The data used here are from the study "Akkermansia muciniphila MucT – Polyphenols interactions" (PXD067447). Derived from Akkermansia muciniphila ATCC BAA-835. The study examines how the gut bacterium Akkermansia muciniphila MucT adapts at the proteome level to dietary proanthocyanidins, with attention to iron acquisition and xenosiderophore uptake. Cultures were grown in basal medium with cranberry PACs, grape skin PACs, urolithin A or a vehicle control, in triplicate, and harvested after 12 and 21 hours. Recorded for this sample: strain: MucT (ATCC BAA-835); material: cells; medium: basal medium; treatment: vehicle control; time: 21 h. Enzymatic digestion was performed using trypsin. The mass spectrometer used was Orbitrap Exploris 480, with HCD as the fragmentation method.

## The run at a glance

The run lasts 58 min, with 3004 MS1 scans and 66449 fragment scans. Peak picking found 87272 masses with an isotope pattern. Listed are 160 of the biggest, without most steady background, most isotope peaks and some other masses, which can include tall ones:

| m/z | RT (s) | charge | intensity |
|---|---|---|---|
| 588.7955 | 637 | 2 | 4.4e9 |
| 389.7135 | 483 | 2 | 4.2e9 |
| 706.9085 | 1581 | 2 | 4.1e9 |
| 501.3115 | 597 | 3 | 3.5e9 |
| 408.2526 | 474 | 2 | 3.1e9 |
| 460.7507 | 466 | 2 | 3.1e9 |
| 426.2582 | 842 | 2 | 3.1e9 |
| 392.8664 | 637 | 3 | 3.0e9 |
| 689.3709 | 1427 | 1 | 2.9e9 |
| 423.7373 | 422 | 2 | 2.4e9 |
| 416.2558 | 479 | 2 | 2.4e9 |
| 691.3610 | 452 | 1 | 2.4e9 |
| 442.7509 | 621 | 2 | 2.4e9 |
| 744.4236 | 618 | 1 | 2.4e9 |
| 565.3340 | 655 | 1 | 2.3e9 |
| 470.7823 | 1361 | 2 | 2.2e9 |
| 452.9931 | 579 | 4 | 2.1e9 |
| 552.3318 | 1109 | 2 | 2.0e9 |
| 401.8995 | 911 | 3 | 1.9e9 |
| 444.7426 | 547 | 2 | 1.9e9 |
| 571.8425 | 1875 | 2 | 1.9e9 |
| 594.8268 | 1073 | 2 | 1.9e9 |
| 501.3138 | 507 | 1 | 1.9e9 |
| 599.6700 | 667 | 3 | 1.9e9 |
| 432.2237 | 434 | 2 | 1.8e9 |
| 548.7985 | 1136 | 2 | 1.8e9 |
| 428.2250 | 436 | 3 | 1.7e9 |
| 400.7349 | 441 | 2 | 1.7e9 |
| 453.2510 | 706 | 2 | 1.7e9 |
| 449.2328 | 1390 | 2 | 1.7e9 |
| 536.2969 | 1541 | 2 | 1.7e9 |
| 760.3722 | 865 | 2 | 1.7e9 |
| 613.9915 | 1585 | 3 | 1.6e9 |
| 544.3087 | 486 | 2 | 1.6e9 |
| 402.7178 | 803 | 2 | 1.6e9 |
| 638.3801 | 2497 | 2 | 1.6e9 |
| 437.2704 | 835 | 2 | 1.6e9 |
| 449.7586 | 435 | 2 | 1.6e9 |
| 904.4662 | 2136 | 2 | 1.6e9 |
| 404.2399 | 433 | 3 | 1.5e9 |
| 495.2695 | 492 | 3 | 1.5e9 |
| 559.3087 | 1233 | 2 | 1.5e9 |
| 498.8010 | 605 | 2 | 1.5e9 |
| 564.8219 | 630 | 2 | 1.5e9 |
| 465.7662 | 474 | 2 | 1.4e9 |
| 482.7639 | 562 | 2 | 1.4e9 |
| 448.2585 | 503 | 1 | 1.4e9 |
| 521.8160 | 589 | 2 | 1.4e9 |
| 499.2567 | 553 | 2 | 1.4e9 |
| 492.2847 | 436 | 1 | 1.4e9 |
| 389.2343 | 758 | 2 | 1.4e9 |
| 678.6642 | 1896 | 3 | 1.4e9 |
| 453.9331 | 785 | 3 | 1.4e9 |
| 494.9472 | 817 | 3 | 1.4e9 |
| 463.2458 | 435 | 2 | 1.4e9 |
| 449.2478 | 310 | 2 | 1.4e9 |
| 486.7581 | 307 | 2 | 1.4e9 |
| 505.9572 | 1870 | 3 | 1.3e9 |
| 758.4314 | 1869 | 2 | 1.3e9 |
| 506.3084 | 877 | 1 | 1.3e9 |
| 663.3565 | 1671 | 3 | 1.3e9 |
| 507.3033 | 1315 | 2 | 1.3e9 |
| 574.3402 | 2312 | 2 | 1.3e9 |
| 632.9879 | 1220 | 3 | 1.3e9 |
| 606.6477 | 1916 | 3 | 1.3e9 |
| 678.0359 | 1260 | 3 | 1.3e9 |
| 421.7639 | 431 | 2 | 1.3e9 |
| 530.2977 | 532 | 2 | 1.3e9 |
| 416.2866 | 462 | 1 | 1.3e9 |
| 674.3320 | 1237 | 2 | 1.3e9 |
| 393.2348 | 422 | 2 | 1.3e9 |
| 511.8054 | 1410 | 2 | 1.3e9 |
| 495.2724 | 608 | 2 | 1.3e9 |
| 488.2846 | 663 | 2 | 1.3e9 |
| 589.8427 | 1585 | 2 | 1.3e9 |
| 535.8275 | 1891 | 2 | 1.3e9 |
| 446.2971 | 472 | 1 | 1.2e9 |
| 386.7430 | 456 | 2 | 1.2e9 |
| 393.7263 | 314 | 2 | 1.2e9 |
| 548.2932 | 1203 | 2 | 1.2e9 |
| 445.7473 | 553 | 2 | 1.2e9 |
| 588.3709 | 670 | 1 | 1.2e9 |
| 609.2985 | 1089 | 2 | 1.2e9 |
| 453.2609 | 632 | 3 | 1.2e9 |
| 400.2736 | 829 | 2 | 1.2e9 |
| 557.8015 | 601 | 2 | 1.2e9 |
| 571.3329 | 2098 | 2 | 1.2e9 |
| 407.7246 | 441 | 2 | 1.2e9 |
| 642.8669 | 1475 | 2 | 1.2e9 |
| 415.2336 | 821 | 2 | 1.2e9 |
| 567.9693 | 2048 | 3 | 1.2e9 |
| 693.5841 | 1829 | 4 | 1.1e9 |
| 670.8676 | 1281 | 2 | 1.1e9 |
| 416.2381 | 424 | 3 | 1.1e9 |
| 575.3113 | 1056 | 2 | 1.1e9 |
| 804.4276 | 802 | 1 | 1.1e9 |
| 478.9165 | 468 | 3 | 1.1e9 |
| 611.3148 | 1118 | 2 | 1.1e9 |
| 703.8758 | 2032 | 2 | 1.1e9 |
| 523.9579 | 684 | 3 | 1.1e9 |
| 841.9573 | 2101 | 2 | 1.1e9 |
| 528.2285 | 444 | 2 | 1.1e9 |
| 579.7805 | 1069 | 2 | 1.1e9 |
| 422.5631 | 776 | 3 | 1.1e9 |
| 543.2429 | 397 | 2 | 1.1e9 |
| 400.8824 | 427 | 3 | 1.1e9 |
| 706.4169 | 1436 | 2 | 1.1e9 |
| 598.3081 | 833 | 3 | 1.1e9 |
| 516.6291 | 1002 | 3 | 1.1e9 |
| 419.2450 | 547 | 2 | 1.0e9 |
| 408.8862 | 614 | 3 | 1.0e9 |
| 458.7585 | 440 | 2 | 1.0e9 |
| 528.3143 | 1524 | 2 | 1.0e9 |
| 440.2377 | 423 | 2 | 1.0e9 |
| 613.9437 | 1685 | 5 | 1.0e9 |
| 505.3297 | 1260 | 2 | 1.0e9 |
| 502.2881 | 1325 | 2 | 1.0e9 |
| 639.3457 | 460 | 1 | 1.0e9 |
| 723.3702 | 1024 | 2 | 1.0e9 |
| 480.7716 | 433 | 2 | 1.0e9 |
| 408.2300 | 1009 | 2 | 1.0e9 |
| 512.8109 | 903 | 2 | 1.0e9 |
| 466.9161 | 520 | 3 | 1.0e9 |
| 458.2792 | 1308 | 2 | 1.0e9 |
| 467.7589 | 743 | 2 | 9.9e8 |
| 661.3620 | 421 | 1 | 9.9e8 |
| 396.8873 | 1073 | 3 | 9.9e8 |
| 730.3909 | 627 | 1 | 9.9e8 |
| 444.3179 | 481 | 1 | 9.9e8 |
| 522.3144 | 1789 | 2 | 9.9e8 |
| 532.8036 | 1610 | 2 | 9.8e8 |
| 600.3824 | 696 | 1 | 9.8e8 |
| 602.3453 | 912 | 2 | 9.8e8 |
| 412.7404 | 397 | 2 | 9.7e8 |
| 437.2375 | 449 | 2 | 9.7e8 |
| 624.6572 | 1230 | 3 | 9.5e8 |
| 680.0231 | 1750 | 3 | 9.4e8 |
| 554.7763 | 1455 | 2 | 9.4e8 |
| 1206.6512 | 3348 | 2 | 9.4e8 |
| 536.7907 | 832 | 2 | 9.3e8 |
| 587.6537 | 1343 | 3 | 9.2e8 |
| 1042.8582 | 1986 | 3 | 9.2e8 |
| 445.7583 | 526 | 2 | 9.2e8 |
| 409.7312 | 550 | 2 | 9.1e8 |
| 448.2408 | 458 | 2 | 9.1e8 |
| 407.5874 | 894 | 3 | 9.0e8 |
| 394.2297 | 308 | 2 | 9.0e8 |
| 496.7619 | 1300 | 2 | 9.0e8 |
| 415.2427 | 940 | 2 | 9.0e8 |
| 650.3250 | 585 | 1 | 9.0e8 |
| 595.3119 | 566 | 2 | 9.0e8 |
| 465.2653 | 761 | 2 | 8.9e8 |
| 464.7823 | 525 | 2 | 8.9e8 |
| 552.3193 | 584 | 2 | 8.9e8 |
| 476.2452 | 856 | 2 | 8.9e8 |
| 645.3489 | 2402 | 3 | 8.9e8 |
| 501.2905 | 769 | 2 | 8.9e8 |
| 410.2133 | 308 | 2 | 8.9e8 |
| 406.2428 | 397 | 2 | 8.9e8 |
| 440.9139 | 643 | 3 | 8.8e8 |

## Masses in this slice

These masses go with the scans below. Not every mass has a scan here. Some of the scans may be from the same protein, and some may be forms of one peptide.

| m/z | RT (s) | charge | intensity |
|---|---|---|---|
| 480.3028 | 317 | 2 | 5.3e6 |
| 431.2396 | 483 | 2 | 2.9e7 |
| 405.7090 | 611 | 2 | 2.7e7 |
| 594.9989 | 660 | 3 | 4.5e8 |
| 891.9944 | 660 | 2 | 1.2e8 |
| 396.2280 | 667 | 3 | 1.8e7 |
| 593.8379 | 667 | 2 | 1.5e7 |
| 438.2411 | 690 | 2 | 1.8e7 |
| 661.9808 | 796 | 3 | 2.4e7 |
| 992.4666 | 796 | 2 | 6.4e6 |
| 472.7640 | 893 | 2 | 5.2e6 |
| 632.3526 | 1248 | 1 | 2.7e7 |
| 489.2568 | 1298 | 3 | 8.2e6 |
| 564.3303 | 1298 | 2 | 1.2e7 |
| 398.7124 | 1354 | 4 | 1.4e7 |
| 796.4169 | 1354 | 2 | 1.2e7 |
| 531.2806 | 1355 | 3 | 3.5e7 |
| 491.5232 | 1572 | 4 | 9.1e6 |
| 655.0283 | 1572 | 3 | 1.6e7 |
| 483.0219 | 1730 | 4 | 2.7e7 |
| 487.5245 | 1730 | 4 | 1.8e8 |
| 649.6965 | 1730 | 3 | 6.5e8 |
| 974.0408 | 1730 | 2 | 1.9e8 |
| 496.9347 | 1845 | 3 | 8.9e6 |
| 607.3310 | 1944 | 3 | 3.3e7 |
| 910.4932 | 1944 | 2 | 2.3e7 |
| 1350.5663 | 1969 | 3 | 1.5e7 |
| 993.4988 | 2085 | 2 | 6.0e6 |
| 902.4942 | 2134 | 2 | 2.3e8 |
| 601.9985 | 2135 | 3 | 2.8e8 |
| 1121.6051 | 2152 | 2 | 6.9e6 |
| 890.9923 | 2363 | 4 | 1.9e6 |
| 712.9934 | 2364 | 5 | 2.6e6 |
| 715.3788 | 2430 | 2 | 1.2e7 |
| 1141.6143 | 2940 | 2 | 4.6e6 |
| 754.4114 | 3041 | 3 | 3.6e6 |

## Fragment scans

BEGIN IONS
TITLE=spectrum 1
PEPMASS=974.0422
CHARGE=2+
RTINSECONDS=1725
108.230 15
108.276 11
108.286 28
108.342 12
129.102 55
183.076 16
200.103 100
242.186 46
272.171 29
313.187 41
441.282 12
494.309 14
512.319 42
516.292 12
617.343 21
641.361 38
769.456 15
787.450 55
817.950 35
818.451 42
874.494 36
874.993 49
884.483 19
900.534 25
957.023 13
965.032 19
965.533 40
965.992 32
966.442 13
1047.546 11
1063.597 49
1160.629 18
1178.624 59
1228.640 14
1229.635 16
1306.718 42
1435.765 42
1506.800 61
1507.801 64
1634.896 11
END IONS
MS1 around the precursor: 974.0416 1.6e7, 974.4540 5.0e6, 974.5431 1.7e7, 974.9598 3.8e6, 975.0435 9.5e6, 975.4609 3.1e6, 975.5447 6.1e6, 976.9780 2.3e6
Likeliest peptide: AQLKAEKDYIGLTMLPR (99%)
From: Small ribosomal subunit protein uS14 (rpsN, B2UP25)
Peak identities:
272.17  y2
516.29  y4
617.34  y5
787.45  y7
900.53  y8
1063.60  y9
1178.62  y10
1306.72  y11
1435.77  y12
1506.80  y13
1634.90  y14
817.95  y14^2
874.49  y15^2
200.10  b2
313.19  b3
441.28  b4
512.32  b5
641.36  b6
769.46  b7
884.48  b8
1047.55  b9
1160.63  b10
183.08  b2-17
494.31  b5-18
965.03  prec-18^2
965.53  prec-17^2
242.19  int LK
818.45  y14^2+i
874.99  y15^2+i
1507.80  y13+i

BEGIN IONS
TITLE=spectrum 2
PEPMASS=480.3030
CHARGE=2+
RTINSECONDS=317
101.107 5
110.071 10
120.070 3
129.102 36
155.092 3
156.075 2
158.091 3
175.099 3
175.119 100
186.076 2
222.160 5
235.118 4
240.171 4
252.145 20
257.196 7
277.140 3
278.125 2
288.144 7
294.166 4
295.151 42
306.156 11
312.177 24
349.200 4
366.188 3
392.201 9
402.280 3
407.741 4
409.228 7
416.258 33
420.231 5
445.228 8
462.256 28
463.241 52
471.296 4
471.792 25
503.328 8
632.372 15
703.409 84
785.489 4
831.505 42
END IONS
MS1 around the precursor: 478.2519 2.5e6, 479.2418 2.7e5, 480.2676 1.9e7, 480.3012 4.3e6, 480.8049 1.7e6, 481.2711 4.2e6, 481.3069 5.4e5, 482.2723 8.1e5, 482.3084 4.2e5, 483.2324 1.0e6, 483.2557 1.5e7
Likeliest peptide: KKAETVKR (99%)
From: Small ribosomal subunit protein uS14 (rpsN, B2UP25)
Peak identities:
175.12  y1
402.28  y3
503.33  y4
632.37  y5
703.41  y6
831.51  y7
416.26  y7^2
257.20  b2
785.49  b7
158.09  y1-17
407.74  y7-17^2
240.17  b2-17
101.11  a1
471.30  prec-18^2
471.79  prec-17^2

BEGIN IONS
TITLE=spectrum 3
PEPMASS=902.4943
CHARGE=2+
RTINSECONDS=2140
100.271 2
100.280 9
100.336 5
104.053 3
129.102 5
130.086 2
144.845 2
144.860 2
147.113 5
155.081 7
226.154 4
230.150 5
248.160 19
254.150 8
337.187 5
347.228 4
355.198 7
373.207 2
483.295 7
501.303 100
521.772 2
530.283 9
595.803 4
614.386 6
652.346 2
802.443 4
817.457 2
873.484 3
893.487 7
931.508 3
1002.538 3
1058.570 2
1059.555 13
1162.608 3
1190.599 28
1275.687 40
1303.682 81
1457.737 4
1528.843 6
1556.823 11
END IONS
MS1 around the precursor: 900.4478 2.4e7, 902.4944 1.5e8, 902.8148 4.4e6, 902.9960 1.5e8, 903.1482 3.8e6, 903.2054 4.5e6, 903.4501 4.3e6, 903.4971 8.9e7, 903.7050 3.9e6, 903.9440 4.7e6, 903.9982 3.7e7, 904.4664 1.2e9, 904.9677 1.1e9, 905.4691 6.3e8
Likeliest peptide: ISFRELANAGMIPGVTK (99%)
From: Small ribosomal subunit protein uS14 (rpsN, B2UP25)
Peak identities:
147.11  y1
248.16  y2
347.23  y3
501.30  y5
614.39  y6
802.44  y8
873.48  y9
1058.57  y11
817.46  b7
931.51  b8
1002.54  b9
1059.56  b10
530.28  b10^2
1190.60  b11
595.80  b11^2
1303.68  b12
652.35  b12^2
1556.82  b15
129.10  y1-18
130.09  y1-17
230.15  y2-18
483.30  y5-18
521.77  b10-17^2
1162.61  a11
1275.69  a12
893.49  prec-18^2
155.08  int PG
254.15  int PGV
355.20  int PGVT
104.05  imm(M)

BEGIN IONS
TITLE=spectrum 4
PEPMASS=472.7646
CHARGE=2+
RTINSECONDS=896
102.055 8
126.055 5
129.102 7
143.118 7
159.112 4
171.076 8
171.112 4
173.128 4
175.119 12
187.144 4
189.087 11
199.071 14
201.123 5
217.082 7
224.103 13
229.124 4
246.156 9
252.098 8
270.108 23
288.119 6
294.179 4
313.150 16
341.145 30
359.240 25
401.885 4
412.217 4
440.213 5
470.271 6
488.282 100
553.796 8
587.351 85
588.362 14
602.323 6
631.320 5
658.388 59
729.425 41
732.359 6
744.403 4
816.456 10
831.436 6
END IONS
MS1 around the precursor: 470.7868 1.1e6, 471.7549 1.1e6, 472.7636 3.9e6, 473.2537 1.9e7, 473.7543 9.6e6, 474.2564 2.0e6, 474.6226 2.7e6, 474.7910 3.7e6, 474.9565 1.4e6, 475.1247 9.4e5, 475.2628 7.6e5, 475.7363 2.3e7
Likeliest peptide: LSLSHYPK (90%)
From: Phosphodiesterase, MJ0936 family (Amuc_0099, B2ULQ0)
Peak identities:
631.32  y5
744.40  y6
831.44  y7
201.12  b2
129.10  y1-18
173.13  a2

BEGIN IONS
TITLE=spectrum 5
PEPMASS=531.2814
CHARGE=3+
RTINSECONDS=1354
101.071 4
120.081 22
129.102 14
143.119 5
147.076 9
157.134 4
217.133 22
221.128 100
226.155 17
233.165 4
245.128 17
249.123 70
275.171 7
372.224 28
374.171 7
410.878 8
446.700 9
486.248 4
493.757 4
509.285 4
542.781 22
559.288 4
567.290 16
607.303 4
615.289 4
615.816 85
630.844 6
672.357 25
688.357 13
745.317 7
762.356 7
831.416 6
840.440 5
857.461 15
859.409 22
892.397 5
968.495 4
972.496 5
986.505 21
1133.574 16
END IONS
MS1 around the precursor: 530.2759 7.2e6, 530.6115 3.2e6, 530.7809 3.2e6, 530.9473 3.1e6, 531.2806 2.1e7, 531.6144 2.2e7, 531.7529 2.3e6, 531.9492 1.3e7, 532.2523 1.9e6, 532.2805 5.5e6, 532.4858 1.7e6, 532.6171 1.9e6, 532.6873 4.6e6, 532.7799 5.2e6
Likeliest peptide: TFIPFEGKHYPKQ (99%)
From: Uncharacterized protein (CXU09_07505, A0AAP8NLQ7)
Peak identities:
147.08  y1
275.17  y2
372.22  y3
857.46  y7
986.51  y8
493.76  y8^2
1133.57  y9
567.29  y9^2
615.82  y10^2
410.88  y10^3
249.12  b2
840.44  y7-17
968.50  y8-18
607.30  y10-17^2
221.13  a2
217.13  int PF-28
226.16  int PK
245.13  int PF
374.17  int PFE
486.25  int GKHY
559.29  int PFEGK
101.07  imm(Q)
120.08  imm(F)

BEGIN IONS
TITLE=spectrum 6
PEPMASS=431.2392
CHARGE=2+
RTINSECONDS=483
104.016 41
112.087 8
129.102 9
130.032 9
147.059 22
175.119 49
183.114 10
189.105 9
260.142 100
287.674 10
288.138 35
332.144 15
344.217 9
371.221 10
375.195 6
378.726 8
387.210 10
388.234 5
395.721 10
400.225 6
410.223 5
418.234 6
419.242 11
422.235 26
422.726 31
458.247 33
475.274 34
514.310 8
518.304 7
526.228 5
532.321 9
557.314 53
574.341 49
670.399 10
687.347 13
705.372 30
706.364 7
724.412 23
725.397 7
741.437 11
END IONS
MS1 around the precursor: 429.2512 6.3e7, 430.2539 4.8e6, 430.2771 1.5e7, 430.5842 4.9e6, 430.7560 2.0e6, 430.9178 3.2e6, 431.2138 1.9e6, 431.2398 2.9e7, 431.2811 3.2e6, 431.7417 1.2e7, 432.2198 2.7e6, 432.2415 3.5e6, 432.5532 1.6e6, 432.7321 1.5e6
Likeliest peptide: C(+71.04)LVSGRR (90%)
From: Small ribosomal subunit protein uS14 (rpsN, B2UP25)
Peak identities:
175.12  y1
475.27  y4
574.34  y5
287.67  y5^2
344.22  y6^2
288.14  b2
387.21  b3
458.25  y4-17
557.31  y5-17
670.40  y6-17
147.06  a1
260.14  a2
422.24  prec-18^2
422.73  prec-17^2
112.09  imm(R-17)

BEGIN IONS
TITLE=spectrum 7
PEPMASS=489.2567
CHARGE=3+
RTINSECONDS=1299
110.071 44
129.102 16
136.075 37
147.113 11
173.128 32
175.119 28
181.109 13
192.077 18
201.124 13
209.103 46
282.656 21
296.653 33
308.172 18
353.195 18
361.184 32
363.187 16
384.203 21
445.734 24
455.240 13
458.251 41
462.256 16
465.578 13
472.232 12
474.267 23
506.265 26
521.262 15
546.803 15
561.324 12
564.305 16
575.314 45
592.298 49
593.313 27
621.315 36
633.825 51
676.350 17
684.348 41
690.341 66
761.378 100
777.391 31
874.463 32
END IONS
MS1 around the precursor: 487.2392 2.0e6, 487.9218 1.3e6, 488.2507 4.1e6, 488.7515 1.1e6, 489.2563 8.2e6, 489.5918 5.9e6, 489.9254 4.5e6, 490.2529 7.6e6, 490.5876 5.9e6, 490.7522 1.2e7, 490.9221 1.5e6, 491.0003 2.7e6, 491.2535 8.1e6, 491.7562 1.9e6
Likeliest peptide: AHVFHLADTIGER (99%)
From: Peptidase M28 (Amuc_0187, B2UM82)
Peak identities:
175.12  y1
361.18  y3
474.27  y4
575.31  y5
690.34  y6
761.38  y7
874.46  y8
506.27  y9^2
465.58  y12^3
209.10  b2
308.17  b3
455.24  b4
592.30  b5
296.65  b5^2
353.20  b6^2
181.11  a2
564.31  a5
384.20  int HVF
521.26  int HVFH
110.07  imm(H)
Further peaks fit a co-eluting peptide: RFPGYATDVVTDK [z=3] - y1 147.11, y3 363.19, b4 458.25, y4 462.26, y5 561.32, b5 621.32, y6 676.35

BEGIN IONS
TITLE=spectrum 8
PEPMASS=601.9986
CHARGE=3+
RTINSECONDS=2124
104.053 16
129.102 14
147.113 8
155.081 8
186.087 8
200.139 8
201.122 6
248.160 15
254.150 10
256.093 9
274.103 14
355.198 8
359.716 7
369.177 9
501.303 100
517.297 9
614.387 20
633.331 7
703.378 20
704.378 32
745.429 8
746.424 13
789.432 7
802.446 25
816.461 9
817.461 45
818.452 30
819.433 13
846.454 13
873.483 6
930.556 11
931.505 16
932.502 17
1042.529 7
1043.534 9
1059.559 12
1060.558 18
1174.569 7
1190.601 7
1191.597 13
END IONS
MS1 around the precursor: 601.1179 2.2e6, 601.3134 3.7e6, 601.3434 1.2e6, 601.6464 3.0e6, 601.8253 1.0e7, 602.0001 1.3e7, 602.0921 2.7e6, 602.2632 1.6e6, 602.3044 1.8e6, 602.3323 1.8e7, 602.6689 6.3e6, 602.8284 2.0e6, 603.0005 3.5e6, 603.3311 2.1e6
The same neutral mass as scan 3, at another charge and at about the same time. Recurring here: that scan's b10, b11, y1, y2, y5, y6, y8 and y9.
Likeliest peptide: ISFRELANAGMIPGVTK (99%)
From: Small ribosomal subunit protein uS14 (rpsN, B2UP25)
Peak identities:
147.11  y1
248.16  y2
501.30  y5
614.39  y6
745.43  y7
802.45  y8
873.48  y9
201.12  b2
633.33  b5
746.42  b6
817.46  b7
931.51  b8
1059.56  b10
1190.60  b11
129.10  y1-18
1042.53  b10-17
155.08  int PG
186.09  int AN
254.15  int PGV
355.20  int PGVT
104.05  imm(M)
932.50  b8+i
Further peaks fit a co-eluting peptide: DGTLLWAGEIK [z=2] - b3 274.10, y5 517.30, y6 703.38, y7 816.46

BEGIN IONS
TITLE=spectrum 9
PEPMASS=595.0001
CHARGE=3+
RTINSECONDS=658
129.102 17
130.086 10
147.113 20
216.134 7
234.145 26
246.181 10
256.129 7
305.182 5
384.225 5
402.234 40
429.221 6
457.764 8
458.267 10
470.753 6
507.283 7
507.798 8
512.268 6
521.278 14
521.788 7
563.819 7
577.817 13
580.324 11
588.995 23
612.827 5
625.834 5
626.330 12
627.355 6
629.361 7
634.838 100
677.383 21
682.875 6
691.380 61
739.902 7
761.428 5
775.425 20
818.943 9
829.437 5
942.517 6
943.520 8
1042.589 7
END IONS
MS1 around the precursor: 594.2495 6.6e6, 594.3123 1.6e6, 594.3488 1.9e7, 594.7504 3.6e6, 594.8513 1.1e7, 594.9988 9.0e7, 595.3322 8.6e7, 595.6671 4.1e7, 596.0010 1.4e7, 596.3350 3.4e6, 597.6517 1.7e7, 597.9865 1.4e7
Likeliest peptide: RTVDGWLSAGKPIPSAK (80%); alternatively RTVDGWLSAGKPIPASK (10%)
These differ by one swap of neighbours.
From: Peptidase S24/S26A/S26B/S26C domain-containing protein (CXU22_12150, A0A2N8HBV9), if the peptide is right
Peak identities for the leading candidate:
147.11  y1
305.18  y3
402.23  y4
634.84  b12^2
691.38  b13^2
739.90  b14^2
818.94  b16^2
129.10  y1-18
130.09  y1-17
384.23  y4-18
625.83  b12-18^2
626.33  b12-17^2
682.88  b13-17^2
589.00  prec-18^3
256.13  int PSA

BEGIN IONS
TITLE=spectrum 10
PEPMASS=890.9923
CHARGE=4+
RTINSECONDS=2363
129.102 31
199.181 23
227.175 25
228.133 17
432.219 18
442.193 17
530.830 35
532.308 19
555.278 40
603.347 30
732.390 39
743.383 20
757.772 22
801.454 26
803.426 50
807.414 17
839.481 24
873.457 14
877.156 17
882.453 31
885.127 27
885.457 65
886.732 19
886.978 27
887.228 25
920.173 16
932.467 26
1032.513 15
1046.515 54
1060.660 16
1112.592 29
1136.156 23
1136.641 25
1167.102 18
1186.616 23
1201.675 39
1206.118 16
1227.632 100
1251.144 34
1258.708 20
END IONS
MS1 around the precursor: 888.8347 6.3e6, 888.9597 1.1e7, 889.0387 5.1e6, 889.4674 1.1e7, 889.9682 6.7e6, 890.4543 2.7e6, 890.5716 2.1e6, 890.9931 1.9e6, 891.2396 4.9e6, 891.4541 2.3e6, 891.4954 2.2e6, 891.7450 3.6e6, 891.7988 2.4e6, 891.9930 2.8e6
Likeliest peptide: LLLKLDHLNPAGSMKDRIALAMINEAEASGQLK (90%)
From: cysteine synthase (Amuc_1301, B2URP0)
Peak identities:
532.31  y5
603.35  y6
732.39  y7
803.43  y8
932.47  y9
1046.52  y10
1167.10  y22^2
1251.14  y24^2
227.18  b2
1060.66  b9
530.83  b9^2
1136.16  b21^2
757.77  b21^3
1201.68  b22^2
801.45  b22^3
877.16  b24^3
920.17  b25^3
129.10  y1-18
199.18  a2
886.73  prec-17^4
228.13  int LN
886.98  prec-17^4+i
887.23  prec-17^4+2i

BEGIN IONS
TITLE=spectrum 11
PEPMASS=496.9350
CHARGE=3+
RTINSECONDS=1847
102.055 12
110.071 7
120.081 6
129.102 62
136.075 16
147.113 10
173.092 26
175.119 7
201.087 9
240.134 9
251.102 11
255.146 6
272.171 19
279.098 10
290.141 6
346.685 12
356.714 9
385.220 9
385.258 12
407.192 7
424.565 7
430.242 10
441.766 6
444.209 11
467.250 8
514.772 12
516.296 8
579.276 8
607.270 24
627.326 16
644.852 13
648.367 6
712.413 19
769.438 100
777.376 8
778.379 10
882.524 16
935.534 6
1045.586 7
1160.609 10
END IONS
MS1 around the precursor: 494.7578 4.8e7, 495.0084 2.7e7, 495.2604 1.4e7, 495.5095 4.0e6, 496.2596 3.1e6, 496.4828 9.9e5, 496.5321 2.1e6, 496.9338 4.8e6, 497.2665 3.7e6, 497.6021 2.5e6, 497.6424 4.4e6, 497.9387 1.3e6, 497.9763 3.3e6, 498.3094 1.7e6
Likeliest peptide: AEKDYIGLT(-18.01)MLPR (90%)
From: Small ribosomal subunit protein uS14 (rpsN, B2UP25)
Peak identities:
175.12  y1
272.17  y2
385.26  y3
516.30  y4
712.41  y6
356.71  y6^2
769.44  y7
385.22  y7^2
882.52  y8
441.77  y8^2
1045.59  y9
1160.61  y10
644.85  y11^2
430.24  y11^3
201.09  b2
444.21  b4
607.27  b5
777.38  b7
255.15  y2-17
173.09  a2
579.28  a5
251.10  int DY-28
279.10  int DY
407.19  int KDY
102.06  imm(E)
136.08  imm(Y)

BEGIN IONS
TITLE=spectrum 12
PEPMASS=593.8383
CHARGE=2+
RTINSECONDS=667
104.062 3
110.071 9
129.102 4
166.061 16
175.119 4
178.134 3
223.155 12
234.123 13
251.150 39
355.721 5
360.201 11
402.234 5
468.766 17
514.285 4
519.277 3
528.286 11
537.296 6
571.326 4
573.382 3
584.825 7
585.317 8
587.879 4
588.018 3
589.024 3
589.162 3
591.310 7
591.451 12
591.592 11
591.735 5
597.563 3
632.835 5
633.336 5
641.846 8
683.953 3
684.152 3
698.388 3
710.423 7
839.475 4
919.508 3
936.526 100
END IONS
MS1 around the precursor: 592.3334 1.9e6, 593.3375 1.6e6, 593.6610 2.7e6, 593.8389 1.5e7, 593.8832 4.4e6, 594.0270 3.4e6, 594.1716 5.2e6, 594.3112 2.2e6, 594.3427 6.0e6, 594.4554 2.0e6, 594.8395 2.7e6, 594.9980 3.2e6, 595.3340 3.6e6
Likeliest peptide: LHPEHALITR (95%); alternatively LHPEHAIITR (5%)
The I/L forms fit the peaks equally well.
From: Phosphodiesterase, MJ0936 family (Amuc_0099, B2ULQ0)
Peak identities for the leading candidate:
175.12  y1
355.72  y6^2
839.48  y7
936.53  y8
468.77  y8^2
537.30  y9^2
251.15  b2
919.51  y8-17
528.29  y9-18^2
223.16  a2
110.07  imm(H)

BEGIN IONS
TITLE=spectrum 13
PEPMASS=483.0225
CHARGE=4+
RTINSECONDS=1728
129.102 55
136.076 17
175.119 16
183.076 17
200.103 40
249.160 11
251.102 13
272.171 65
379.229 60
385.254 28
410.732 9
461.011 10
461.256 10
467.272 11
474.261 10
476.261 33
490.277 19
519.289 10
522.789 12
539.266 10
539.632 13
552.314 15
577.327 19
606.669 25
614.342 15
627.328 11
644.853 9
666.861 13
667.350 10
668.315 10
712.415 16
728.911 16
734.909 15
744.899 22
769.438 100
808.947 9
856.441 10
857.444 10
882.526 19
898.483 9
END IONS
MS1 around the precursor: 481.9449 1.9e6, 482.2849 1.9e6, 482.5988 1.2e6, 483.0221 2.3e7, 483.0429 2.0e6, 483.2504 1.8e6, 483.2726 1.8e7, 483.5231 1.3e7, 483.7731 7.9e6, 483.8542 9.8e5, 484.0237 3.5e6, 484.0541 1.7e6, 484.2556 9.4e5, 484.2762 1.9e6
Against scan 1, this peptide measures about 18.01 Da lighter. The peaks in common include that scan's b2 and y2. Shifted by that mass, divided by the ion's charge: that scan's y7 to 769.44, y8 to 882.53, y14^2 to 808.95.
Likeliest peptide: AQLKAEKDYIGLT(-18.01)MLPR (85%)
From: Small ribosomal subunit protein uS14 (rpsN, B2UP25)
Peak identities:
175.12  y1
272.17  y2
385.25  y3
712.42  y6
769.44  y7
882.53  y8
644.85  y11^2
744.90  y13^2
808.95  y14^2
539.63  y14^3
577.33  y15^3
200.10  b2
183.08  b2-17
136.08  imm(Y)

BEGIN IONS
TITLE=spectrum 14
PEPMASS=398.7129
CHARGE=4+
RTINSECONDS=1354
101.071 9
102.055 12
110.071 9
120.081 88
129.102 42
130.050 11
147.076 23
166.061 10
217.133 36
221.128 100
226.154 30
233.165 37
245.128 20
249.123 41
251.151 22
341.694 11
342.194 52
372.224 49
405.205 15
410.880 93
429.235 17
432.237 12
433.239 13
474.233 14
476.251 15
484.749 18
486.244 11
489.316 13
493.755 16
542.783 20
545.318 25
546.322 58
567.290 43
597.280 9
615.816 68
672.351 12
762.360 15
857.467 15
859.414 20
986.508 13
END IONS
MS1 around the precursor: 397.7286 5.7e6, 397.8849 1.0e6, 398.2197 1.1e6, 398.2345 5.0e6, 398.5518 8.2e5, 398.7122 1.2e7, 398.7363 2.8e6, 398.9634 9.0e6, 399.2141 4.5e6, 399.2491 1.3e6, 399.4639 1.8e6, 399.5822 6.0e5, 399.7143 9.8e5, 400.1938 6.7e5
Same neutral mass as scan 5, at another charge and at about the same time. Shared peaks include that scan's y1, y3, y7, y8, y8^2, y9^2, y10^2 and y10^3.
Likeliest peptide: TFIPFEGKHYPKQ (99%)
From: Uncharacterized protein (CXU09_07505, A0AAP8NLQ7)
Peak identities:
147.08  y1
372.22  y3
672.35  y5
857.47  y7
429.24  y7^2
986.51  y8
493.76  y8^2
567.29  y9^2
615.82  y10^2
410.88  y10^3
249.12  b2
130.05  y1-17
484.75  y8-18^2
221.13  a2
217.13  int PF-28
226.15  int PK
245.13  int PF
486.24  int GKHY
101.07  imm(Q)
102.06  imm(E)
110.07  imm(H)
120.08  imm(F)

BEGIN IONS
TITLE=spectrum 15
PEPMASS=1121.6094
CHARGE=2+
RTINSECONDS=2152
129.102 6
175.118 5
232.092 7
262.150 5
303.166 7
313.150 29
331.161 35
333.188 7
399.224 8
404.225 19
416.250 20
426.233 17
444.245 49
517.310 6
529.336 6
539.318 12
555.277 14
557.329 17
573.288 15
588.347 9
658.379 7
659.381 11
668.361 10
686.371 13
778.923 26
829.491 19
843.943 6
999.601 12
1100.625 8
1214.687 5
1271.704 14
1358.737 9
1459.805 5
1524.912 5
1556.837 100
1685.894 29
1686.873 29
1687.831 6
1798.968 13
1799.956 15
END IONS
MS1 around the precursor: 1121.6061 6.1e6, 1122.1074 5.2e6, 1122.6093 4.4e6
Likeliest peptide: SGSVIIEPTSGNTGIGLAAIAASR (99%)
From: cysteine synthase (Amuc_1301, B2URP0)
Peak identities:
175.12  y1
262.15  y2
333.19  y3
404.23  y4
517.31  y5
588.35  y6
659.38  y7
829.49  y9
999.60  y11
1214.69  y13
1271.70  y14
1358.74  y15
1556.84  y17
778.92  y17^2
1685.89  y18
1798.97  y19
232.09  b3
331.16  b4
444.25  b5
557.33  b6
686.37  b7
313.15  b4-18
426.23  b5-18
539.32  b6-18
668.36  b7-18
303.17  a4
416.25  a5
529.34  a6
658.38  a7

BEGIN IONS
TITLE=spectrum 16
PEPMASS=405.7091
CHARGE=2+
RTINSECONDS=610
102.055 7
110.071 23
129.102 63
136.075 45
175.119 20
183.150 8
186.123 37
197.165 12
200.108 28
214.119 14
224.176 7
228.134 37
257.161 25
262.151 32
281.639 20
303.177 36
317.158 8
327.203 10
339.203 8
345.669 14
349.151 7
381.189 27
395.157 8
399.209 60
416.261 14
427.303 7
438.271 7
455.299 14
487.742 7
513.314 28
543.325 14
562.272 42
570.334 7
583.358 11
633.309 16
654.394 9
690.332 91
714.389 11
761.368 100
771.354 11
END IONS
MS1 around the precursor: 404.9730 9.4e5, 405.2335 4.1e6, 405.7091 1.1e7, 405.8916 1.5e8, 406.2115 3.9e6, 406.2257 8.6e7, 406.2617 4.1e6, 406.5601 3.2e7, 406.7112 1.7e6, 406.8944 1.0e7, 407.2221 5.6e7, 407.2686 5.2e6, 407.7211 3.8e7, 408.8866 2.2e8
Likeliest peptide: no peptide assigned
Some peaks fit a peptide that may have been co-isolated: KLNVAGAYHSR [z=3] - y1 175.12, y2 262.15, y3 399.21, b4 455.30, y4 562.27, b6 583.36, y5 633.31, b7 654.39, y6 690.33, y7 761.37

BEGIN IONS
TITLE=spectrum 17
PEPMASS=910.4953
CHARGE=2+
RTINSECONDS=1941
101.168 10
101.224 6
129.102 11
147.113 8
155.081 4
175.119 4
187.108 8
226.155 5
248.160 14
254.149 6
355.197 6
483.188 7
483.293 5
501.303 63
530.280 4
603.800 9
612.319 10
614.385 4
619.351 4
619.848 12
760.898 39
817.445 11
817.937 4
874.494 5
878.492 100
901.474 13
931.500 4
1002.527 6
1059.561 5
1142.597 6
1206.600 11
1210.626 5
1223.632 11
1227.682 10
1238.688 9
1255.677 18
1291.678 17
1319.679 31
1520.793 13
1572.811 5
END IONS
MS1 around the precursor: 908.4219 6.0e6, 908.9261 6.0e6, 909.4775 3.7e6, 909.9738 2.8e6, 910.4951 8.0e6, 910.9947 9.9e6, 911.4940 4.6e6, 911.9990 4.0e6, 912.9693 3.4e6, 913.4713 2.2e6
Relative to scan 3, the neutral mass is about 16.00 Da heavier. Recurring here: scan 3's b8, b9, b10, b10^2, y1, y2, y5 and y6. Moved by the same mass, divided by the ion's charge: that scan's b11 to 1206.60, b11^2 to 603.80, b12 to 1319.68, b15 to 1572.81.
Likeliest peptide: ISFRELANAGM(+15.99)IPGVTK (99%)
From: Small ribosomal subunit protein uS14 (rpsN, B2UP25)
Peak identities:
147.11  y1
248.16  y2
501.30  y5
614.39  y6
817.45  b7
931.50  b8
1002.53  b9
1059.56  b10
530.28  b10^2
1206.60  b11
603.80  b11^2
1319.68  b12
1572.81  b15
129.10  y1-18
483.29  y5-18
1142.60  b11-64
1255.68  b12-64
1291.68  a12
878.49  prec-64^2
901.47  prec-18^2
254.15  int PGV
355.20  int PGVT

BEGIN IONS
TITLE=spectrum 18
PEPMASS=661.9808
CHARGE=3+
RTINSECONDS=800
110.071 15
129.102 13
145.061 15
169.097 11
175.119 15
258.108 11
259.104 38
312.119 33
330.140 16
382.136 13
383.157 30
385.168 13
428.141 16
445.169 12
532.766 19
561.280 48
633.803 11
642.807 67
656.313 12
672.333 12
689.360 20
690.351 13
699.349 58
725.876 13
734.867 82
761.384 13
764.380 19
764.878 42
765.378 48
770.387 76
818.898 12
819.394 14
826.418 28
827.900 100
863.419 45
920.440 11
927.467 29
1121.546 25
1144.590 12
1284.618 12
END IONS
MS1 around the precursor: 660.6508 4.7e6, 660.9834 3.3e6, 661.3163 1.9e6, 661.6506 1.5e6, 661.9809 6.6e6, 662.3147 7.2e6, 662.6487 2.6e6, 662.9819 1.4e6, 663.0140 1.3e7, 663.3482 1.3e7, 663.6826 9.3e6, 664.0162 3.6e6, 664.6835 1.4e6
Likeliest peptide: SGNADAALYGHTHQAVSER (99%)
From: Phosphodiesterase, MJ0936 family (Amuc_0099, B2ULQ0)
Peak identities:
175.12  y1
689.36  y6
826.42  y7
927.47  y8
532.77  y9^2
1121.55  y10
561.28  y10^2
1284.62  y11
642.81  y11^2
699.35  y12^2
734.87  y13^2
770.39  y14^2
827.90  y15^2
863.42  y16^2
920.44  y17^2
145.06  b2
259.10  b3
330.14  b4
445.17  b5
672.33  y6-17
633.80  y11-18^2
690.35  y12-18^2
761.38  y14-18^2
818.90  y15-18^2
819.39  y15-17^2
428.14  b5-17
258.11  int ADA
110.07  imm(H)

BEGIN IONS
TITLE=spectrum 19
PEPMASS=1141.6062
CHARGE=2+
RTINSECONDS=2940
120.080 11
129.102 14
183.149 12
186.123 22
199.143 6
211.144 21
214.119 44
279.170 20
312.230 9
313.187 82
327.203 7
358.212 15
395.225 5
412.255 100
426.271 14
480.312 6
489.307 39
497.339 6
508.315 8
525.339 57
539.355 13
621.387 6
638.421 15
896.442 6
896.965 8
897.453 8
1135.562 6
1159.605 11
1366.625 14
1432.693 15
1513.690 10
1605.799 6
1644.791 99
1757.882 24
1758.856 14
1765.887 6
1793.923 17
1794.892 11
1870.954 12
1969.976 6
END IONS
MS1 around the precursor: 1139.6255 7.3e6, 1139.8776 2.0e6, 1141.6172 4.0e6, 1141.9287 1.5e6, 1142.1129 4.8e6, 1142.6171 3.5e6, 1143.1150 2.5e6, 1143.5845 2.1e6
Likeliest peptide: NVVVILPDSADRYYSTPLFI (99%)
From: cysteine synthase (Amuc_1301, B2URP0)
Peak identities:
279.17  y2
489.31  y4
1159.61  y9
1644.79  y14
1757.88  y15
1870.95  y16
214.12  b2
313.19  b3
412.26  b4
525.34  b5
638.42  b6
897.45  b16^2
395.23  b4-17
508.32  b5-17
186.12  a2
183.15  int LP-28
199.14  int VV
211.14  int LP
312.23  int VVI
358.21  int PLF
120.08  imm(F)

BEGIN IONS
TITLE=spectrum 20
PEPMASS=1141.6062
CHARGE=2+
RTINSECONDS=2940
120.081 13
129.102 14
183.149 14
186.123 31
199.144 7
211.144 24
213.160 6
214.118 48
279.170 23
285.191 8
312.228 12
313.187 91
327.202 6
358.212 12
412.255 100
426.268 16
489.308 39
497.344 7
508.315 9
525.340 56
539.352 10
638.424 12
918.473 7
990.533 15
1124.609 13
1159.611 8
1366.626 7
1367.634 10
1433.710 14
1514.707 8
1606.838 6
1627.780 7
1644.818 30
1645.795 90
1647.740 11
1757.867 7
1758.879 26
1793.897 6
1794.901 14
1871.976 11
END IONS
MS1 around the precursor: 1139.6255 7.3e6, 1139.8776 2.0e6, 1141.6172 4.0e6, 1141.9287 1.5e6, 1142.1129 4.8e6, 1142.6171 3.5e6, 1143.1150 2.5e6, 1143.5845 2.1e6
Same precursor as scan 19 and at about the same time. Recurring here: scan 19's b3, b4, b5, b6, y2, y4, y9 and y15.
Likeliest peptide: NVVVILPDSADRYYSTPLFI (90%)
From: cysteine synthase (Amuc_1301, B2URP0)
Peak identities:
279.17  y2
489.31  y4
1159.61  y9
1757.87  y15
214.12  b2
313.19  b3
412.26  b4
525.34  b5
638.42  b6
1793.90  b16
508.32  b5-17
186.12  a2
285.19  a3
497.34  a5
183.15  int LP-28
199.14  int VV
211.14  int LP
213.16  int VI
312.23  int VVI
358.21  int PLF
120.08  imm(F)

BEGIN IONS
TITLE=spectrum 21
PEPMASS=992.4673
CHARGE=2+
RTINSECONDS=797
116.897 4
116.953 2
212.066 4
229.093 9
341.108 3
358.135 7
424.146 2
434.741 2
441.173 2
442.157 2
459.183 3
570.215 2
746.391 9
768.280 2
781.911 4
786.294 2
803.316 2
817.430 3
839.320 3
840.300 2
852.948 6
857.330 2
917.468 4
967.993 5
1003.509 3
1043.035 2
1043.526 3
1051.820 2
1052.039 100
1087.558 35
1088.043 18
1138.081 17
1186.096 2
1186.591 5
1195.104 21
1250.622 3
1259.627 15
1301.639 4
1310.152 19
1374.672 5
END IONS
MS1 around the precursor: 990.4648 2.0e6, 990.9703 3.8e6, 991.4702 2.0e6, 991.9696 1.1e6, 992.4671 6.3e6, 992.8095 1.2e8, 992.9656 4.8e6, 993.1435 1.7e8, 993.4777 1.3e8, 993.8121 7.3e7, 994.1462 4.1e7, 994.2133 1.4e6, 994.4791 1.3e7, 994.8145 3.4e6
Likeliest peptide: SGNADAALYGHTHQAVSER (60%)
From: Phosphodiesterase, MJ0936 family (Amuc_0099, B2ULQ0), if the peptide is right
Peak identities:
570.22  b7-17

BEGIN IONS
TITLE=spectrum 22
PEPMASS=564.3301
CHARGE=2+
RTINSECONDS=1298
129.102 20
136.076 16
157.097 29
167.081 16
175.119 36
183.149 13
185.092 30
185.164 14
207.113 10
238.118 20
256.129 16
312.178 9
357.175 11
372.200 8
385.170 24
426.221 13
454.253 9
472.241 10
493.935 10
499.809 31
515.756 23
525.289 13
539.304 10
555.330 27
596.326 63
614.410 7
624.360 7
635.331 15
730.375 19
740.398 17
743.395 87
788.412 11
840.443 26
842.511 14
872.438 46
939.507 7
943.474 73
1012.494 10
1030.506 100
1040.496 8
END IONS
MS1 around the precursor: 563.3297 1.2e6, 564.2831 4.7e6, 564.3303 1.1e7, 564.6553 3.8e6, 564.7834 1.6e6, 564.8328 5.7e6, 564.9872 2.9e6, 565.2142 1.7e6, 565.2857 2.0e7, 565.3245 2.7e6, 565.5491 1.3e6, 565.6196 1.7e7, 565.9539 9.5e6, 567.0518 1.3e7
Likeliest peptide: ERVEVLNLR (99%)
From: MmcQ/YjbR family DNA-binding protein (Amuc_0880, B2UQH8)
Peak identities:
175.12  y1
842.51  y7
499.81  y8^2
555.33  prec-18^2
Further peaks fit a co-eluting peptide: VLPISDKVTDVAAAHR [z=3] - y2 312.18, y4 454.25, y5 525.29, y6 624.36, y9 939.51

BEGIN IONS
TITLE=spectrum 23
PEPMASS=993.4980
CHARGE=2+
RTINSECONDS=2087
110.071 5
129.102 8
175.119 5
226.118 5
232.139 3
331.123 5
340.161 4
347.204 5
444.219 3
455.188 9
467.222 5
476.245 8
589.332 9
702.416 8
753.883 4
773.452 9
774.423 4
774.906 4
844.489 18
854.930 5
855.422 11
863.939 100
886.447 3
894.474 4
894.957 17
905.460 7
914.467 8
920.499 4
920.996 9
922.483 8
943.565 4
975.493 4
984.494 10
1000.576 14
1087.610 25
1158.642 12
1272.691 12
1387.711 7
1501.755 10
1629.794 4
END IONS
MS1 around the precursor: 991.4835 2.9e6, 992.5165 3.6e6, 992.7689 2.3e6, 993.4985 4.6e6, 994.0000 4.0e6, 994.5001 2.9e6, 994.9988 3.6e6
Likeliest peptide: TGTPGANDNASGVAALLETAR (99%)
From: Peptidase M28 (Amuc_0187, B2UM82)
Peak identities:
175.12  y1
347.20  y3
476.25  y4
589.33  y5
702.42  y6
773.45  y7
844.49  y8
943.57  y9
1000.58  y10
1087.61  y11
1158.64  y12
1272.69  y13
1387.71  y14
1501.76  y15
863.94  y18^2
914.47  y19^2
854.93  y18-18^2
855.42  y18-17^2
905.46  y19-18^2
467.22  b6-18
984.49  prec-18^2
226.12  int PGA
340.16  int PGAN
455.19  int PGAND

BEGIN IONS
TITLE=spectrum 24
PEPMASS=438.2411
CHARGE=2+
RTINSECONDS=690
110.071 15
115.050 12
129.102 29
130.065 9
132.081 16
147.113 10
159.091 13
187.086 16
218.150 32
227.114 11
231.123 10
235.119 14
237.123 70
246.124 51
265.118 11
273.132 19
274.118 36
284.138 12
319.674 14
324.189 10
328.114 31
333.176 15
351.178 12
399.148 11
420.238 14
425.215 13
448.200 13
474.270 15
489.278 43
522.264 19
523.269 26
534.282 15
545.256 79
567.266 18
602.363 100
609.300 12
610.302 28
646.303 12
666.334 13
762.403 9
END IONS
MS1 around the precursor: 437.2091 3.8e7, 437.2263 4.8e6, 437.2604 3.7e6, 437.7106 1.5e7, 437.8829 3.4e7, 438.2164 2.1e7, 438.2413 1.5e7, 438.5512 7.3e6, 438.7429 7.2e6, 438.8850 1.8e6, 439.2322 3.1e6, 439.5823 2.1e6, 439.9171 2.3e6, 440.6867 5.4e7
Likeliest peptide: SWIARDK (90%)
From: Small ribosomal subunit protein uS14 (rpsN, B2UP25)
Peak identities:
147.11  y1
489.28  y4
602.36  y5
274.12  b2
129.10  y1-18
246.12  a2
159.09  imm(W)
Further peaks fit a co-eluting peptide: KHWDVTPDDAK [z=3] - y2 218.15, y3 333.18, y4 448.20, y5 545.26, b4 567.27, y6 646.30, b5 666.33

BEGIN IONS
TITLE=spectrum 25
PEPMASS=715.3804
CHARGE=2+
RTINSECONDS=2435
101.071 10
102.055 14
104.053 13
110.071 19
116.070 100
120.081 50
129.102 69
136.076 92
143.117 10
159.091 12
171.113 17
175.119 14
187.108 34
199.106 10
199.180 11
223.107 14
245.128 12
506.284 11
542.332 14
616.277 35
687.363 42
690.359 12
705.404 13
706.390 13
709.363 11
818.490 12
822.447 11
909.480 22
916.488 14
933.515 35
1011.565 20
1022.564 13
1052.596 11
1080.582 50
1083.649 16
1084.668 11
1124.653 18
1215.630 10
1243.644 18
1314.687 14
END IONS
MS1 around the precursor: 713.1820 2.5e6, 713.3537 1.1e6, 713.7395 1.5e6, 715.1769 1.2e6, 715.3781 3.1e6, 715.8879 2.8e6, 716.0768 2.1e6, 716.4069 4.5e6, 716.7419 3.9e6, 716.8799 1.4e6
Likeliest peptide: IINLHNLDFYAP (99%)
From: Phosphodiesterase, MJ0936 family (Amuc_0099, B2ULQ0)
Peak identities:
116.07  y1
187.11  y2
705.40  b6
818.49  b7
933.52  b8
1080.58  b9
1243.64  b10
1314.69  b11
916.49  b8-17
199.18  a2
110.07  imm(H)
120.08  imm(F)
136.08  imm(Y)
Further peaks fit a co-eluting peptide: LMTRPVLEALLSLKEYNR [z=3] - y1 175.12, y5 709.36, y6 822.45, y7 909.48, b9 1011.57, y8 1022.56, b10 1124.65

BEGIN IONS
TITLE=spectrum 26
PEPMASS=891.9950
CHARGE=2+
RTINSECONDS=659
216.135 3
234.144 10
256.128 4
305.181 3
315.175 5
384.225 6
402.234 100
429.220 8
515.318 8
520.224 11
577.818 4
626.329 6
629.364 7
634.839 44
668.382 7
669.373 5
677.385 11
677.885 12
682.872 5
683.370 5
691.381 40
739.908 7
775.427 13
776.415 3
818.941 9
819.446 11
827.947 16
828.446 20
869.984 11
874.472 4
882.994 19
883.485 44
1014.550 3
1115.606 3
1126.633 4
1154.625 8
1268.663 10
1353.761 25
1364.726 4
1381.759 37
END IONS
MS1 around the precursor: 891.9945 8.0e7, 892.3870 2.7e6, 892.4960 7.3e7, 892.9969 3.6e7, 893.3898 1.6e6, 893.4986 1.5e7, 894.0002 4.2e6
Likeliest peptide: RTVDGWLSAGKPIPSAK (75%); alternatively RTVDGWLSAGKPIPASK (15%)
These differ by one swap of neighbours.
From: Peptidase S24/S26A/S26B/S26C domain-containing protein (CXU22_12150, A0A2N8HBV9), if the peptide is right
Peak identities for the leading candidate:
305.18  y3
402.23  y4
515.32  y5
1268.66  b12
634.84  b12^2
1381.76  b13
691.38  b13^2
739.91  b14^2
818.94  b16^2
384.23  y4-18
626.33  b12-17^2
1364.73  b13-17
682.87  b13-17^2
1353.76  a13
882.99  prec-18^2
883.49  prec-17^2
256.13  int PSA
683.37  b13-17^2+i
819.45  b16^2+i

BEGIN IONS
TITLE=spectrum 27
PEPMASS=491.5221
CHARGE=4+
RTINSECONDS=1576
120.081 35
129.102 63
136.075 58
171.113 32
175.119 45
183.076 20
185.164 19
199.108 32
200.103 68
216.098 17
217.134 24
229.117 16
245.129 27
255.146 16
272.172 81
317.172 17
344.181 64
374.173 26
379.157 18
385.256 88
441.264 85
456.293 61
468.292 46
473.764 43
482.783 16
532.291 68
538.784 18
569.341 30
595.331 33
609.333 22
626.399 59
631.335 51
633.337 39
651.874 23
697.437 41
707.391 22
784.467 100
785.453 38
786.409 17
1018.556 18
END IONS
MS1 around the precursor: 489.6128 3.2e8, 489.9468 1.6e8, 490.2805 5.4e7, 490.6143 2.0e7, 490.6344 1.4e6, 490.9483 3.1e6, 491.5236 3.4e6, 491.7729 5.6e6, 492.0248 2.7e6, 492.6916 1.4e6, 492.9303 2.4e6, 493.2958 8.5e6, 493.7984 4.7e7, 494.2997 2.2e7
Relative to scan 1, the neutral mass is about 15.99 Da heavier. Recurring here: scan 1's b2 and y2. Moved by the same mass: scan 1's y4 to 532.29, y5 to 633.34.
Likeliest peptide: AQLKAEKDYIGLTM(+15.99)LPR (90%)
From: Small ribosomal subunit protein uS14 (rpsN, B2UP25)
Peak identities:
175.12  y1
272.17  y2
385.26  y3
532.29  y4
633.34  y5
317.17  y5^2
473.76  y16^4
200.10  b2
609.33  b11^2
255.15  y2-17
468.29  y4-64
569.34  y5-64
183.08  b2-17
707.39  b13-18^2
136.08  imm(Y)

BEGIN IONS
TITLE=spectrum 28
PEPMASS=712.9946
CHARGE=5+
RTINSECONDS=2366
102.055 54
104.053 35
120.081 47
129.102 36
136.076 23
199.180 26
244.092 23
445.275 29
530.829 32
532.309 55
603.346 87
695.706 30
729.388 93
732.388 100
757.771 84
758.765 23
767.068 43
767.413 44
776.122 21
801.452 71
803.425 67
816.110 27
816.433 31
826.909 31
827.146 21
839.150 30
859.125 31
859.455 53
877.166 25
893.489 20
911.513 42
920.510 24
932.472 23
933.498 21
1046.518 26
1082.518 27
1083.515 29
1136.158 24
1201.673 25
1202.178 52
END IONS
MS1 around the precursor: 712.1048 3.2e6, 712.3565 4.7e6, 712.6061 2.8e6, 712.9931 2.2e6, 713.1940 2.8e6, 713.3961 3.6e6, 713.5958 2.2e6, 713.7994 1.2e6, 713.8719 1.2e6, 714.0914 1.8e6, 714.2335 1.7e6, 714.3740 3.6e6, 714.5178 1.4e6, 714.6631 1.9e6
Same neutral mass as scan 10, in a different charge state and at about the same time. Recurring here: that scan's b22^3, b24^3, y5, y6, y7, y8, y9 and y10.
Likeliest peptide: LLLKLDHLNPAGSMKDRIALAMINEAEASGQLK (90%)
From: cysteine synthase (Amuc_1301, B2URP0)
Peak identities:
445.28  y4
532.31  y5
603.35  y6
732.39  y7
803.43  y8
932.47  y9
1046.52  y10
530.83  b9^2
1136.16  b21^2
757.77  b21^3
1201.67  b22^2
801.45  b22^3
839.15  b23^3
877.17  b24^3
129.10  y1-18
199.18  a2
244.09  int NE
102.06  imm(E)
104.05  imm(M)
1202.18  b22^2+i

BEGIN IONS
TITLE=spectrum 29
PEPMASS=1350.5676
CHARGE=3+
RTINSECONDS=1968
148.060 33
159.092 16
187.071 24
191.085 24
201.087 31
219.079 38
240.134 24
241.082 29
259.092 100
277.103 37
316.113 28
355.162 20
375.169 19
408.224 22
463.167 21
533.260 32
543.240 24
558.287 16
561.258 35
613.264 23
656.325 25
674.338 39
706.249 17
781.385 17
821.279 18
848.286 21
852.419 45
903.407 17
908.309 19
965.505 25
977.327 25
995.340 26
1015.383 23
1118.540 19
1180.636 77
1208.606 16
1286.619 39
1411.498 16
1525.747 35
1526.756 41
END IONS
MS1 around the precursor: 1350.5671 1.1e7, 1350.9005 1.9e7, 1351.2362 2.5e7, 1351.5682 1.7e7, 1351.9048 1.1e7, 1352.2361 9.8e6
Likeliest peptide: unknown

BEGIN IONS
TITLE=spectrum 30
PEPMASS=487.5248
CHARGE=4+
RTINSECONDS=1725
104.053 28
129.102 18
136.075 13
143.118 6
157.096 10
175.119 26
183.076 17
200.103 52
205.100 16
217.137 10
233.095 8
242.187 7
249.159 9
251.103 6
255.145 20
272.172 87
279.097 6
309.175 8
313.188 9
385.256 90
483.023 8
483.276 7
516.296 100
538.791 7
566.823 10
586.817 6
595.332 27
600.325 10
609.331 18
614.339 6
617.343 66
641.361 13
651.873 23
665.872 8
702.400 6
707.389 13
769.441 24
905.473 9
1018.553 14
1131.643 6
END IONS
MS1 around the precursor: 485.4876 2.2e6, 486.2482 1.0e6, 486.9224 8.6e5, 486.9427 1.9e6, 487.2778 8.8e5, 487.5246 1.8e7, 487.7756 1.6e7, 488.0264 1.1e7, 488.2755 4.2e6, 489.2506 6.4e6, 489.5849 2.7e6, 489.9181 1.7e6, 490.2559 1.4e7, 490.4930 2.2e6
Same neutral mass as scan 1, in a different charge state and at about the same time. Recurring here: that scan's b2, b3, b6, y2, y4 and y5.
Likeliest peptide: AQLKAEKDYIGLTMLPR (99%)
From: Small ribosomal subunit protein uS14 (rpsN, B2UP25)
Peak identities:
175.12  y1
272.17  y2
385.26  y3
516.30  y4
617.34  y5
309.18  y5^2
200.10  b2
313.19  b3
641.36  b6
609.33  b11^2
665.87  b12^2
255.15  y2-17
769.44  y7-18
183.08  b2-17
707.39  b13-18^2
483.02  prec-18^4
205.10  int TM-28
233.10  int TM
242.19  int LK
251.10  int DY-28
279.10  int DY
104.05  imm(M)
136.08  imm(Y)
483.28  prec-18^4+i

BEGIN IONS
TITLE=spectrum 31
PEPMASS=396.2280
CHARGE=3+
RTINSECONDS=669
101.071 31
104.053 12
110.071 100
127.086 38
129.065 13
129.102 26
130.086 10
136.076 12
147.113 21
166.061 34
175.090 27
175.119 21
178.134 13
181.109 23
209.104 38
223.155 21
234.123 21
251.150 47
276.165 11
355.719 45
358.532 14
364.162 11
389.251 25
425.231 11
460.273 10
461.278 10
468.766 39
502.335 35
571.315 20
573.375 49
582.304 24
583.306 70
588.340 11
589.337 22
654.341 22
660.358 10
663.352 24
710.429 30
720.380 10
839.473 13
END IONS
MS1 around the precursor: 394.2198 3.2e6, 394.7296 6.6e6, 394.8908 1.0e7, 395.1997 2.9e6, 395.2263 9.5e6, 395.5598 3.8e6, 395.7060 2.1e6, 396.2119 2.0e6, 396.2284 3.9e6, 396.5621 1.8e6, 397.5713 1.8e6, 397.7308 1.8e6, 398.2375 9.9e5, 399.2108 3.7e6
Same neutral mass as scan 12, at another charge and at about the same time. Shared peaks include scan 12's b2, y1, y6^2, y7 and y8^2.
Likeliest peptide: LHPEHALITR (95%); alternatively LHPEHAIITR (5%)
The I/L forms fit the peaks equally well.
From: Phosphodiesterase, MJ0936 family (Amuc_0099, B2ULQ0)
Peak identities for the leading candidate:
175.12  y1
276.17  y2
389.25  y3
502.34  y4
573.38  y5
710.43  y6
355.72  y6^2
839.47  y7
468.77  y8^2
358.53  y9^3
251.15  b2
223.16  a2
181.11  int HA-28
209.10  int HA
364.16  int HPE
110.07  imm(H)

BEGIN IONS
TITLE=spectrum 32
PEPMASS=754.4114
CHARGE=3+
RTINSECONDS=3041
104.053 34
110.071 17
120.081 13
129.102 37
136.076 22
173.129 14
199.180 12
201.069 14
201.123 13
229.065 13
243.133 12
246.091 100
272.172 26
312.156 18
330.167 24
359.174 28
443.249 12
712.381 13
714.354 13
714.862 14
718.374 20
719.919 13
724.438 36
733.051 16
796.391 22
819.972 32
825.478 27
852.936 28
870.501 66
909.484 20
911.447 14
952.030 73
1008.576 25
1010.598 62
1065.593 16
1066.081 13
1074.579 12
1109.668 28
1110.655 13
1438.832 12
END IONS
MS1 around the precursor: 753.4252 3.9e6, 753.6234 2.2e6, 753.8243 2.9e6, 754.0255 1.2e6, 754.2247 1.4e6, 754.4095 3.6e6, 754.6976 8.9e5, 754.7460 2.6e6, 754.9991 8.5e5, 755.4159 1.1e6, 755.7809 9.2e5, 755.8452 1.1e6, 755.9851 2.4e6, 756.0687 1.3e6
Likeliest peptide: MNIYTSISELVGKTPLLEPR (99%)
From: cysteine synthase (Amuc_1301, B2URP0)
Peak identities:
272.17  y2
724.44  y6
825.48  y7
1010.60  y9
1109.67  y10
1438.83  y13
719.92  y13^2
819.97  y15^2
870.50  y16^2
952.03  y17^2
1008.58  y18^2
1065.59  y19^2
246.09  b2
359.17  b3
229.07  b2-17
173.13  int SI-28
201.12  int SI
243.13  int EL
312.16  int ISE-18
330.17  int ISE
443.25  int ISEL
104.05  imm(M)
136.08  imm(Y)

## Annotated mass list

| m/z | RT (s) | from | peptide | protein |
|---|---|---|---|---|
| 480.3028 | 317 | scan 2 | KKAETVKR | rpsN |
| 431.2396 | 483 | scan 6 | C(+71.04)LVSGRR | rpsN |
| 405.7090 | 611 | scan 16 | unknown | - |
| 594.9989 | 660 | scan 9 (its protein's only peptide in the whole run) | RTVDGWLSAGKPIPSAK (uncertain) | Peptidase S24/S26A/S26B/S26C domain-containing protein (A0A2N8HBV9), if the peptide is right (rests on one peptide) |
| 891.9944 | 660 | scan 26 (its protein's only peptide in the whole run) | RTVDGWLSAGKPIPSAK (uncertain) | Peptidase S24/S26A/S26B/S26C domain-containing protein (A0A2N8HBV9), if the peptide is right (rests on one peptide) |
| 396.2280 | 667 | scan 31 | LHPEHALITR | Phosphodiesterase, MJ0936 family (B2ULQ0) |
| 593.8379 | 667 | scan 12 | LHPEHALITR | Phosphodiesterase, MJ0936 family (B2ULQ0) |
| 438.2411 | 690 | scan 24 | SWIARDK | rpsN |
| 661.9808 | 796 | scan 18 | SGNADAALYGHTHQAVSER | Phosphodiesterase, MJ0936 family (B2ULQ0) |
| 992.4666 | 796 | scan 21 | SGNADAALYGHTHQAVSER (uncertain) | Phosphodiesterase, MJ0936 family (B2ULQ0), if the peptide is right |
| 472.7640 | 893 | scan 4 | LSLSHYPK | Phosphodiesterase, MJ0936 family (B2ULQ0) |
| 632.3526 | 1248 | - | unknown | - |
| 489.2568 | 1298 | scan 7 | AHVFHLADTIGER | Peptidase M28 (B2UM82) |
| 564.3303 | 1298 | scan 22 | ERVEVLNLR | MmcQ/YjbR family DNA-binding protein (B2UQH8) |
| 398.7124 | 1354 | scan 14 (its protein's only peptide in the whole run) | TFIPFEGKHYPKQ | Uncharacterized protein (A0AAP8NLQ7) (rests on one peptide) |
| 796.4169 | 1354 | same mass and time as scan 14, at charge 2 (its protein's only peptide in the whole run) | TFIPFEGKHYPKQ | Uncharacterized protein (A0AAP8NLQ7) (rests on one peptide) |
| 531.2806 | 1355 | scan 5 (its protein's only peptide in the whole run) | TFIPFEGKHYPKQ | Uncharacterized protein (A0AAP8NLQ7) (rests on one peptide) |
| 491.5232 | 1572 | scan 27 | AQLKAEKDYIGLTM(+15.99)LPR | rpsN |
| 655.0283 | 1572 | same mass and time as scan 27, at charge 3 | AQLKAEKDYIGLTM(+15.99)LPR | rpsN |
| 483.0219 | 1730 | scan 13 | AQLKAEKDYIGLT(-18.01)MLPR | rpsN |
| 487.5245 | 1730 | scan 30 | AQLKAEKDYIGLTMLPR | rpsN |
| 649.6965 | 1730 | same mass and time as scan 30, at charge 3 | AQLKAEKDYIGLTMLPR | rpsN |
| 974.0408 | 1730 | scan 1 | AQLKAEKDYIGLTMLPR | rpsN |
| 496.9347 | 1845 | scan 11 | AEKDYIGLT(-18.01)MLPR | rpsN |
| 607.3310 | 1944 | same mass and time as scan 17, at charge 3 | ISFRELANAGM(+15.99)IPGVTK | rpsN |
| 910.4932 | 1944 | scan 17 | ISFRELANAGM(+15.99)IPGVTK | rpsN |
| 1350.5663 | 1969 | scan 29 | unknown | - |
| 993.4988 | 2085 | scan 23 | TGTPGANDNASGVAALLETAR | Peptidase M28 (B2UM82) |
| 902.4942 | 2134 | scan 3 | ISFRELANAGMIPGVTK | rpsN |
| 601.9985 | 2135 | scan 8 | ISFRELANAGMIPGVTK | rpsN |
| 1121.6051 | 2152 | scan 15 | SGSVIIEPTSGNTGIGLAAIAASR | cysteine synthase (B2URP0) |
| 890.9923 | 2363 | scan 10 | LLLKLDHLNPAGSMKDRIALAMINEAEASGQLK | cysteine synthase (B2URP0) |
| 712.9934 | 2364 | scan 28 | LLLKLDHLNPAGSMKDRIALAMINEAEASGQLK | cysteine synthase (B2URP0) |
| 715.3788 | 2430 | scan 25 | IINLHNLDFYAP | Phosphodiesterase, MJ0936 family (B2ULQ0) |
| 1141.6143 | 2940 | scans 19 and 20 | NVVVILPDSADRYYSTPLFI | cysteine synthase (B2URP0) |
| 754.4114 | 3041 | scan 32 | MNIYTSISELVGKTPLLEPR | cysteine synthase (B2URP0) |

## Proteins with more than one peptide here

- Scans 1, 2, 3, 6, 8, 11, 13, 17, 24, 27 and 30: 6 peptides of Small ribosomal subunit protein uS14 (rpsN, B2UP25). These scans cover residues 5-19, 25-41, 52-58 and 70-86 of its 89 residues.
- Scans 4, 12, 18, 25 and 31: 4 peptides of Phosphodiesterase, MJ0936 family (Amuc_0099, B2ULQ0). These scans cover residues 81-90, 95-102, 110-128 and 158-169 of its 169 residues. Scan 21 may belong here too.
- Scans 7 and 23: 2 peptides of Peptidase M28 (Amuc_0187, B2UM82). These scans cover residues 48-60 and 150-170 of its 356 residues.
- Scans 10, 15, 19, 20, 28 and 32: 4 peptides of cysteine synthase (Amuc_1301, B2URP0). These scans cover residues 1-20, 32-88 and 290-309 of its 309 residues.